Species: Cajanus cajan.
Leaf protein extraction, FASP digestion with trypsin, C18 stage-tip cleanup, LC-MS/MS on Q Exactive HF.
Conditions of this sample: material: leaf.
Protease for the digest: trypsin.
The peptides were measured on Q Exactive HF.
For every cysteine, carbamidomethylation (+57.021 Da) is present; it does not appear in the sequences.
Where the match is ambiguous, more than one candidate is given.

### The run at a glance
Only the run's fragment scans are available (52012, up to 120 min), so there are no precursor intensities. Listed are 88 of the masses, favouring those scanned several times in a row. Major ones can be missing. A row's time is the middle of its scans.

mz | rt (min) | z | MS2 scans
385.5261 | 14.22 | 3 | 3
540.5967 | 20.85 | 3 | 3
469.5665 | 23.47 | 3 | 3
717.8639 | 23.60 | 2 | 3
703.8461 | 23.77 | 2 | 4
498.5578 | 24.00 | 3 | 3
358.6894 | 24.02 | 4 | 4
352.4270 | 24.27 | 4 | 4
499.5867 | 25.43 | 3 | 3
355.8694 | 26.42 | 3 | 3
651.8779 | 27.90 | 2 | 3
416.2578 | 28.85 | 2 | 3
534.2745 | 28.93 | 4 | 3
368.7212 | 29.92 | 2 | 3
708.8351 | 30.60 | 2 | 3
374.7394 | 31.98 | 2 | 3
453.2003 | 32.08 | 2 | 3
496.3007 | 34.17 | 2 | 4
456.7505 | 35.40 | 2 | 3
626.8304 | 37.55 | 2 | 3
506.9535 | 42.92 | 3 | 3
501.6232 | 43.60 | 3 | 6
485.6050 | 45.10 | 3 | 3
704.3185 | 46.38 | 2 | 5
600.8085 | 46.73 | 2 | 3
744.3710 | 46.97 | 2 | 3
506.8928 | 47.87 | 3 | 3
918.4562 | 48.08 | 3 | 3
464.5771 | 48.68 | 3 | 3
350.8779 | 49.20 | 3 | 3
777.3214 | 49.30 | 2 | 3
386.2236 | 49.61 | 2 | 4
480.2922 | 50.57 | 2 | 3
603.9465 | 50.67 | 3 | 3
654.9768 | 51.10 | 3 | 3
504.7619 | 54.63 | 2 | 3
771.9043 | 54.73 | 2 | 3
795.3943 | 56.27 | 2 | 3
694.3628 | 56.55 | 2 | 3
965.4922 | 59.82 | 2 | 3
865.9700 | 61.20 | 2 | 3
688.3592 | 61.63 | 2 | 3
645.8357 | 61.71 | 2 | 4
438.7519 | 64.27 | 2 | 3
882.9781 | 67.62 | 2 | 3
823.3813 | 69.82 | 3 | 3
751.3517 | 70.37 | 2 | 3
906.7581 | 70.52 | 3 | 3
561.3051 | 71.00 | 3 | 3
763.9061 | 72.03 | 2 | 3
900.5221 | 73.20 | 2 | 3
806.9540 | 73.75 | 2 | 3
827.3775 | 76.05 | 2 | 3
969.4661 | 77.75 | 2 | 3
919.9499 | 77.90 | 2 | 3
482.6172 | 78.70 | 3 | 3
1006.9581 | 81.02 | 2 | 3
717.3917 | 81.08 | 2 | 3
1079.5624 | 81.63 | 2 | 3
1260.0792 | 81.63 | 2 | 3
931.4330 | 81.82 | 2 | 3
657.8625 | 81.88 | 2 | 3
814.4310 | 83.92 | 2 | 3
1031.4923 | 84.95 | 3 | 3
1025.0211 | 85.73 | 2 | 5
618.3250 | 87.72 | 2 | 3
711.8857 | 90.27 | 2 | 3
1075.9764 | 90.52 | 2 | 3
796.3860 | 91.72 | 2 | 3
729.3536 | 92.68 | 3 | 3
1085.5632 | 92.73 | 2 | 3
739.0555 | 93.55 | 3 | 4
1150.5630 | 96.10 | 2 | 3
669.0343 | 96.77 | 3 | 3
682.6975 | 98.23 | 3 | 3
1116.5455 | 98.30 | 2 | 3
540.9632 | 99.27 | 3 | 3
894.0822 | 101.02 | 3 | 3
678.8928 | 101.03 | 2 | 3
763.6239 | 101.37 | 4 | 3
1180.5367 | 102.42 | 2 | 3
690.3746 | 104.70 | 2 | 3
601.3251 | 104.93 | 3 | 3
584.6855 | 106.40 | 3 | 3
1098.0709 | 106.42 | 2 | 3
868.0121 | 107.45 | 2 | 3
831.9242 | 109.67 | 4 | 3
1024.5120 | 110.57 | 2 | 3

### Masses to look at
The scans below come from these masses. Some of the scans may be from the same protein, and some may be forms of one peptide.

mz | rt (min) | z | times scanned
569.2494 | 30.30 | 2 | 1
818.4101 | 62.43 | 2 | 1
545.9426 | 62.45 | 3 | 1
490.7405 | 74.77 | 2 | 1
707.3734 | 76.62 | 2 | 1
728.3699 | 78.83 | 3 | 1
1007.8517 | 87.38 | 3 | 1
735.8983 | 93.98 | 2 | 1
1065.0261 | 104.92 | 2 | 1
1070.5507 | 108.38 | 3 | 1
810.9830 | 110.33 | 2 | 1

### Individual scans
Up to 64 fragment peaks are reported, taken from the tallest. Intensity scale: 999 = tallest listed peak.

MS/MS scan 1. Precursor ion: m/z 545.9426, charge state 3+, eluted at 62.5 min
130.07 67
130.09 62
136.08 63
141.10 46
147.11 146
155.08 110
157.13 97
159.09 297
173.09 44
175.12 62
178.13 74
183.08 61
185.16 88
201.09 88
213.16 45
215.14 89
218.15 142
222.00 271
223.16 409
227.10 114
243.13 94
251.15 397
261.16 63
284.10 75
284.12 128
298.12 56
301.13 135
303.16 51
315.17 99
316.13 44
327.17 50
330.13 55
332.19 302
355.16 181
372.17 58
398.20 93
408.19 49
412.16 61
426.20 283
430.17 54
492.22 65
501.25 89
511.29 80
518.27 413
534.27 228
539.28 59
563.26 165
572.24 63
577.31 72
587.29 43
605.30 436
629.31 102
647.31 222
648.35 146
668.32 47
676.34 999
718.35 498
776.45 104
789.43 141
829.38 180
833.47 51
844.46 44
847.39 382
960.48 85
Fragment annotation: y1-NH3 = 130.09, y1 = 147.11, imm. W = 159.09, internal EA-CO = 173.09, internal EA-H2O = 183.08, internal EA = 201.09, internal LE-CO = 215.14, y2 = 218.15, a2 = 223.16, internal PE = 227.10, internal LE = 243.13, b2 = 251.15, internal PEG = 284.12, internal EW-H2O = 298.12, internal WN = 301.13, b6(2+) = 303.16, y3-NH3 = 315.17, internal EW = 316.13, internal EAE = 330.13, y3 = 332.19, internal PEGA = 355.16, internal WNA = 372.17, internal EWN-H2O = 412.16, internal PEGAA = 426.20, internal EWN = 430.17, y4-NH3 = 501.25, y4 = 518.27, b5 = 534.27, internal PEGAAL = 539.28, a6 = 577.31, b6-H2O = 587.29, b6 = 605.30, y5-H2O = 629.31, y5 = 647.31, a7 = 648.35, b7 = 676.34, y6 = 718.35, b8 = 789.43, y7-H2O = 829.38, y7 = 847.39, y8 = 960.48
Peptide: HIPEGAALEAEWNAK
Certainty: 99%
Other contenders: none

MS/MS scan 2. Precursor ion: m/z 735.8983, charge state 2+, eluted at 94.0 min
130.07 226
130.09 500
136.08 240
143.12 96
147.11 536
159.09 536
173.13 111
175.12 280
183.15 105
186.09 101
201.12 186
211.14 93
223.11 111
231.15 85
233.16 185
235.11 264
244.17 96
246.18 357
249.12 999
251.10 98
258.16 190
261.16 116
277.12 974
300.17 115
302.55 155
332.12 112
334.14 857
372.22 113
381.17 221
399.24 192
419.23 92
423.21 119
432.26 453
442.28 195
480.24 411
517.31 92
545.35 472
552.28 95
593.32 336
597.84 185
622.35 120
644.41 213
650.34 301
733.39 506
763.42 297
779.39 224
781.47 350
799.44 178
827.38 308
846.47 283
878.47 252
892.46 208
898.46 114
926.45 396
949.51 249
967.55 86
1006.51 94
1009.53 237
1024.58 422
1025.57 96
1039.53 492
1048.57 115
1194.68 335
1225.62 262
Fragment annotation: y1-NH3 = 130.09, y1 = 147.11, imm. W = 159.09, y2 = 246.18, a2 = 249.12, b2 = 277.12, internal IW = 300.17, b3 = 334.14, internal GWH = 381.17, internal VIW = 399.24, internal WHV = 423.21, y3 = 432.26, internal GWHV = 480.24, y4 = 545.35, y10(2+) = 597.84, y5 = 644.41, y6 = 781.47, b7 = 827.38, a8 = 898.46, b8 = 926.45, y7 = 967.55, y8 = 1024.58, b9 = 1039.53, y10 = 1194.68, b10 = 1225.62
Peptide: FEGLGWHVIWVK
Certainty: 99%
Other contenders: none

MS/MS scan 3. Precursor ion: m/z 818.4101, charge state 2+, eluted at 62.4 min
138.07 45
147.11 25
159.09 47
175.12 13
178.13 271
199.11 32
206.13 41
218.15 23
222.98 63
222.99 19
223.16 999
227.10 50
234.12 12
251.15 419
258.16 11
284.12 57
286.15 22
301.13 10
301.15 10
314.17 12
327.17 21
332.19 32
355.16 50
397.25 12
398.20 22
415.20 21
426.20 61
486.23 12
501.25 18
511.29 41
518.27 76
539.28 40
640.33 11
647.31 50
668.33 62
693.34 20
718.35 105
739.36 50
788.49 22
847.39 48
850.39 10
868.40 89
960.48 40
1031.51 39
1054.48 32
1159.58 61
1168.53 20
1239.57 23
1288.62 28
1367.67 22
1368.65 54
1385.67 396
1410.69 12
The same neutral mass as scan 1, at another charge and at about the same time. The peaks in common include scan 1's y1, y2, y3, y4, y5, y6, y7 and y8.
Fragment annotation: y1 = 147.11, imm. W = 159.09, internal PE-CO = 199.11, y2 = 218.15, a2 = 223.16, internal PE = 227.10, b2 = 251.15, internal PEG = 284.12, internal WN = 301.13, internal ALE = 314.17, y3 = 332.19, internal PEGA = 355.16, y7-H2O(2+) = 415.20, internal PEGAA = 426.20, y4-NH3 = 501.25, y4 = 518.27, internal PEGAAL = 539.28, y5 = 647.31, y13(2+) = 693.34, y6 = 718.35, y7 = 847.39, y8 = 960.48, y9 = 1031.51, y11 = 1159.58, y12 = 1288.62, y13-H2O = 1367.67, y13-NH3 = 1368.65, y13 = 1385.67
Peptide: HIPEGAALEAEWNAK
Certainty: 99%
Other contenders: none

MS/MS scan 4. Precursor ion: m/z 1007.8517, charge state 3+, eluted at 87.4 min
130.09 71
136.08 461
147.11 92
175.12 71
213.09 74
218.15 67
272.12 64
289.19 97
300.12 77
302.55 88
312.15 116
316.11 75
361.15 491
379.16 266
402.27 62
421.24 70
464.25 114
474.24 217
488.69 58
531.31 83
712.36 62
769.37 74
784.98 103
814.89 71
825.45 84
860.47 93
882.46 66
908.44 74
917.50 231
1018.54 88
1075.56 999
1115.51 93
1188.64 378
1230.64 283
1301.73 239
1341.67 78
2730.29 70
Fragment annotation: y1-NH3 = 130.09, imm. Y = 136.08, y1 = 147.11, internal PD = 213.09, y2 = 218.15, y3 = 289.19, internal PDV = 312.15, b4-H2O = 361.15, b4 = 379.16, y4 = 402.27, b5-H2O = 474.24, y5 = 531.31, y8 = 860.47, b18-NH3(2+) = 908.44, y9 = 917.50, y10 = 1018.54, y11 = 1075.56, y12 = 1188.64, y13 = 1301.73
Peptide: GGYTISDNSTGNKPDVILIGTGSELEIAAK picked at isotope +1
Certainty: 85%
Other contenders: something unlisted [15%]

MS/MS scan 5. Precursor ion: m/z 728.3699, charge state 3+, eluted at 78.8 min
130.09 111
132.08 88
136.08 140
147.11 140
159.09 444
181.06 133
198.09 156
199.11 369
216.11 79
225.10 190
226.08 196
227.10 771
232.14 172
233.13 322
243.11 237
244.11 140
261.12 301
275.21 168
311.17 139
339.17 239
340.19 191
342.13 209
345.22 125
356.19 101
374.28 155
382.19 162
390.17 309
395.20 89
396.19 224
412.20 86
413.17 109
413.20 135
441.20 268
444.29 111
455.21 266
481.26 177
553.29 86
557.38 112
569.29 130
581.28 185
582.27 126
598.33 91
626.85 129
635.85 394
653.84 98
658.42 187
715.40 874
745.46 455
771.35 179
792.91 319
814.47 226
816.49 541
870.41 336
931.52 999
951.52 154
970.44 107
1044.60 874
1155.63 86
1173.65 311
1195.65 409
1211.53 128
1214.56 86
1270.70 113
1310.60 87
Fragment annotation: y1-NH3 = 130.09, imm. Y = 136.08, y1 = 147.11, imm. W = 159.09, b2-H2O = 225.10, b2-NH3 = 226.08, b2 = 243.11, y2 = 275.21, b3-NH3 = 339.17, internal PED = 342.13, b3 = 356.19, y3 = 374.28, internal PFH = 382.19, internal PYE = 390.17, b4-H2O = 395.20, b4-NH3 = 396.19, internal VPED = 441.20, internal PFHV = 481.26, internal PEDVK = 569.29, b5-H2O = 581.28, b5-NH3 = 582.27, y10(2+) = 598.33, y11-H2O(2+) = 653.84, y6 = 715.40, internal PYEPFH = 771.35, y13(2+) = 792.91, y7 = 814.47, y8 = 951.52, b8-H2O = 970.44, y10 = 1195.65, b10-H2O = 1214.56
Peptide: QNLGWPYEPFHVPEDVKK
Certainty: 99%
Other contenders: none
Likely interfering peptide: DAPELDASTLVIGR (2+), giving y2 = 232.14, y3 = 345.22, b4 = 413.17, y4 = 444.29, y5 = 557.38, y6 = 658.42, y7 = 745.46, y8 = 816.49, y9 = 931.52, y10 = 1044.60, y11 = 1173.65, y12 = 1270.70

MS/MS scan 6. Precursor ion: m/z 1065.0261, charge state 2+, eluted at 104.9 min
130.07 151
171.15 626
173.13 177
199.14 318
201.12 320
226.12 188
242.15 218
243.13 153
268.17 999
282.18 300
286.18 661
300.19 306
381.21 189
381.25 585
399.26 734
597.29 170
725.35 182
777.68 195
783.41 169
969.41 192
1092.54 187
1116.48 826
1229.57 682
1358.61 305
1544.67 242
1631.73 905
Fragment annotation: a2 = 171.15, internal SL-CO = 173.13, b2 = 199.14, internal SL = 201.12, internal EL = 243.13, b3-H2O = 268.17, internal VSL-H2O = 282.18, b3 = 286.18, internal VSL = 300.19, y3 = 381.21, b4-H2O = 381.25, b4 = 399.26, y5 = 597.29, y6 = 725.35, y8 = 969.41, y9 = 1116.48, y10 = 1229.57, y11 = 1358.61, y13 = 1631.73
Peptide: VVSLVSWELFDEQSEAYK
Certainty: 99%
Other contenders: none

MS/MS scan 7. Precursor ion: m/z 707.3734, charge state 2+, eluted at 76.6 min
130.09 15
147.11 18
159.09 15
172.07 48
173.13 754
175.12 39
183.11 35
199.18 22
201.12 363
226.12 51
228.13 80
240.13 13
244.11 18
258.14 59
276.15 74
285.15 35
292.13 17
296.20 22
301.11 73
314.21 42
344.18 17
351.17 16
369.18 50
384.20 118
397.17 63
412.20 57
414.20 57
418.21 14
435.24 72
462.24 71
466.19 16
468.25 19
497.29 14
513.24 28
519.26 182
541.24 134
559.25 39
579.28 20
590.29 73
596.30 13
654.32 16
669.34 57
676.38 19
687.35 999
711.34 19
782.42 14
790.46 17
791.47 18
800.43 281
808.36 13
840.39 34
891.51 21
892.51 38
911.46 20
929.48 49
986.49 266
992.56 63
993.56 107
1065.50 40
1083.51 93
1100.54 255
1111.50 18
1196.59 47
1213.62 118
Fragment annotation: y1-NH3 = 130.09, y1 = 147.11, imm. W = 159.09, internal NG = 172.07, a2 = 173.13, b2-H2O = 183.11, b2 = 201.12, internal PAG = 226.12, internal IN = 228.13, internal GW = 244.11, y2-H2O = 258.14, y2 = 276.15, internal ING = 285.15, b3-H2O = 296.20, internal NGE = 301.11, b3 = 314.21, y6(2+) = 344.18, internal PAGW = 412.20, internal INGE = 414.20, y3 = 462.24, b5-NH3 = 468.25, y4 = 519.26, internal PAGWE = 541.24, y5 = 590.29, b6-H2O = 596.30, y6-H2O = 669.34, y6 = 687.35, y7-H2O = 782.42, y7 = 800.43, y8-H2O = 911.46, y8 = 929.48, y9 = 986.49, y10-NH3 = 1083.51, y10 = 1100.54, y11-NH3 = 1196.59, y11 = 1213.62
Peptide: SIINGELPAGWEK
Certainty: 99%
Other contenders: none

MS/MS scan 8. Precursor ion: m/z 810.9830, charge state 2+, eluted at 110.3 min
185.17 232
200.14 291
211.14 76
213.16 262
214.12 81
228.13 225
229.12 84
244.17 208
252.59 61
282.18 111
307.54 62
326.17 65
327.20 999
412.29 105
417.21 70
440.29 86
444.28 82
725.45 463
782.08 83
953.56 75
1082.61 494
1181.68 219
Fragment annotation: a2 = 185.17, internal NL-CO = 200.14, internal PL = 211.14, b2 = 213.16, internal VN = 214.12, internal NL = 228.13, internal VE = 229.12, y2 = 244.17, internal PLA = 282.18, internal IDP = 326.17, b3 = 327.20, a4 = 412.29, b4 = 440.29, y4 = 444.28, y7 = 725.45, y9 = 953.56, y10 = 1082.61, y11 = 1181.68
Peptide: IVNLVEIDPLASLPK
Certainty: 99%
Other contenders: none

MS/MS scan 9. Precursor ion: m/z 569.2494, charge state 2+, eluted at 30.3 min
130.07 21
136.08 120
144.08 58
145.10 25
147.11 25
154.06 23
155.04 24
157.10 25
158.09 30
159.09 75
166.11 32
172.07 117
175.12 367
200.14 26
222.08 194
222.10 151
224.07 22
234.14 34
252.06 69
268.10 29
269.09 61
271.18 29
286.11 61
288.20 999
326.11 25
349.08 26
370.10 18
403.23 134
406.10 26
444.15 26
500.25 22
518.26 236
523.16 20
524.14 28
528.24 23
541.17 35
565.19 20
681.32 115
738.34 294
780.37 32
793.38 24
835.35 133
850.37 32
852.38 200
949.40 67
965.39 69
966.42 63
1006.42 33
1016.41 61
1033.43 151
Fragment annotation: imm. Y = 136.08, a2 = 144.08, b2-H2O = 154.06, b2-NH3 = 155.04, y1-NH3 = 158.09, b2 = 172.07, y1 = 175.12, b3-H2O = 268.10, b3-NH3 = 269.09, y2-NH3 = 271.18, b3 = 286.11, y2 = 288.20, y3 = 403.23, y4-H2O = 500.25, y4 = 518.26, y5 = 681.32, y6 = 738.34, y7-NH3 = 835.35, y7 = 852.38, y8-NH3 = 949.40, y8 = 966.42, y9-NH3 = 1006.42
Peptide: NGNNGYDDIR
Certainty: 99%
Other contenders: none

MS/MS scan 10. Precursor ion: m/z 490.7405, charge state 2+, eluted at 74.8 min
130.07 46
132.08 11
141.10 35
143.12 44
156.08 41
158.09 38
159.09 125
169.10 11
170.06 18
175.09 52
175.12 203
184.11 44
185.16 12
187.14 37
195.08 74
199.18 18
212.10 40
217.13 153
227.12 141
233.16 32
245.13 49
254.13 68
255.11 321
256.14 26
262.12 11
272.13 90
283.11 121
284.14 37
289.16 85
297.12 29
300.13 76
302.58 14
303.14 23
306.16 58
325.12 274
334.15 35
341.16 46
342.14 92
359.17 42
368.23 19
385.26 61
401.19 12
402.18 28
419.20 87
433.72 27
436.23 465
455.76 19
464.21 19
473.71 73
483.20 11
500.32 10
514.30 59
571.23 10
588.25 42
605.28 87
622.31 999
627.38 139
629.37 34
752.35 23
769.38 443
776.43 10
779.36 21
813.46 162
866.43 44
Fragment annotation: y1-NH3 = 158.09, imm. W = 159.09, y1 = 175.12, a2 = 184.11, b2-NH3 = 195.08, b2 = 212.10, internal PF-CO = 217.13, internal PF = 245.13, internal FN = 262.12, y2-NH3 = 272.13, y2 = 289.16, y4-NH3(2+) = 303.14, internal FW-CO = 306.16, internal FW = 334.15, b3-H2O = 341.16, b3-NH3 = 342.14, b3 = 359.17, y3-NH3 = 419.20, y6(2+) = 433.72, y3 = 436.23, y4-NH3 = 605.28, y4 = 622.31, y5-NH3 = 752.35, y5 = 769.38, y6 = 866.43
Peptide: NPFWFNR
Certainty: 99%
Other contenders: none
Likely interfering peptide: APWLEPLR (2+), giving b2 = 169.10, y3 = 385.26, y4 = 514.30, y5 = 627.38, y6 = 813.46

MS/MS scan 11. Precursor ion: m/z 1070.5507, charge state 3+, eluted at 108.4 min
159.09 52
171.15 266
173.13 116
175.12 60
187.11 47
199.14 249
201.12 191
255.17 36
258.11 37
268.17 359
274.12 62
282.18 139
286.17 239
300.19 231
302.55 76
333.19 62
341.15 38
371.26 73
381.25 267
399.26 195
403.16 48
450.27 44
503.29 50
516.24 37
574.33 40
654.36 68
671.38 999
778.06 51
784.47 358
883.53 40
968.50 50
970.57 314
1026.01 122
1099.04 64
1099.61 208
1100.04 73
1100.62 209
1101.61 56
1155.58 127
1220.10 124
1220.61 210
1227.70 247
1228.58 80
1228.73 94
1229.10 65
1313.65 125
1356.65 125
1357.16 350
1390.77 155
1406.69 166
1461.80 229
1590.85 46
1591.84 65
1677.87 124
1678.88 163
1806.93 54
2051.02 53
Relative to scan 6, this peptide measures about 1080.59 Da heavier. Shared peaks include scan 6's b2, b3 and b4. Moved by the same mass: that scan's y3 to 1461.80 (y14 here), y5 to 1677.87 (y16 here).
Fragment annotation: imm. W = 159.09, a2 = 171.15, internal SL-CO = 173.13, y1 = 175.12, internal VS = 187.11, b2 = 199.14, internal SL = 201.12, internal EQ = 258.11, b3-H2O = 268.17, internal SW = 274.12, internal LPA = 282.18, b3 = 286.17, internal VSL = 300.19, y3 = 333.19, a4 = 371.26, b4-H2O = 381.25, b4 = 399.26, internal SWE = 403.16, y5 = 503.29, internal SWEL = 516.24, y6 = 574.33, y7-NH3 = 654.36, y7 = 671.38, y8 = 784.47, y9 = 883.53, y10 = 970.57, y20(2+) = 1099.04, y11 = 1099.61, y21(2+) = 1155.58, y22(2+) = 1220.10, y22(2+) M+1 = 1220.61, y12 = 1227.70, y24(2+) = 1356.65, y24(2+) M+1 = 1357.16, y13 = 1390.77, y14 = 1461.80, y15 = 1590.85, y15 M+1 = 1591.84, y16 = 1677.87, y16 M+1 = 1678.88
Peptide: VVSLVSWELFDEQSEAYKESVLPAAVSAR
Certainty: 99%
Other contenders: none

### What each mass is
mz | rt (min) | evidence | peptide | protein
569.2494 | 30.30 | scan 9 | NGNNGYDDIR | a variant or close relative of transketolase (A0A151RWZ7)
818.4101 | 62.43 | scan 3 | HIPEGAALEAEWNAK | a variant or close relative of transketolase (A0A151RWZ7)
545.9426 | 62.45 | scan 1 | HIPEGAALEAEWNAK | a variant or close relative of transketolase (A0A151RWZ7)
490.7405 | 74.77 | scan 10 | NPFWFNR | a variant or close relative of transketolase (A0A151RWZ7)
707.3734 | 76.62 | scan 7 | SIINGELPAGWEK | a variant or close relative of transketolase (A0A151RWZ7)
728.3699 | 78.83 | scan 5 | QNLGWPYEPFHVPEDVKK | a variant or close relative of transketolase (A0A151RWZ7)
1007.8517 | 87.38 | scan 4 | GGYTISDNSTGNKPDVILIGTGSELEIAAK picked at isotope +1 | a variant or close relative of transketolase (A0A151RWZ7)
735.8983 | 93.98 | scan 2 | FEGLGWHVIWVK | a variant or close relative of transketolase (A0A151RWZ7)
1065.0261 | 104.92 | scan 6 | VVSLVSWELFDEQSEAYK | a variant or close relative of transketolase (A0A151RWZ7)
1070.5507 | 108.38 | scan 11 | VVSLVSWELFDEQSEAYKESVLPAAVSAR | a variant or close relative of transketolase (A0A151RWZ7)
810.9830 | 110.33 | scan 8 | IVNLVEIDPLASLPK | U2 small nuclear ribonucleoprotein A (A0A151U8A9)

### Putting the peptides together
- Scans 1, 2, 3, 4, 5, 6, 7, 9, 10 and 11: 9 peptides of transketolase (KK1_031309, A0A151RWZ7) or of its close relatives.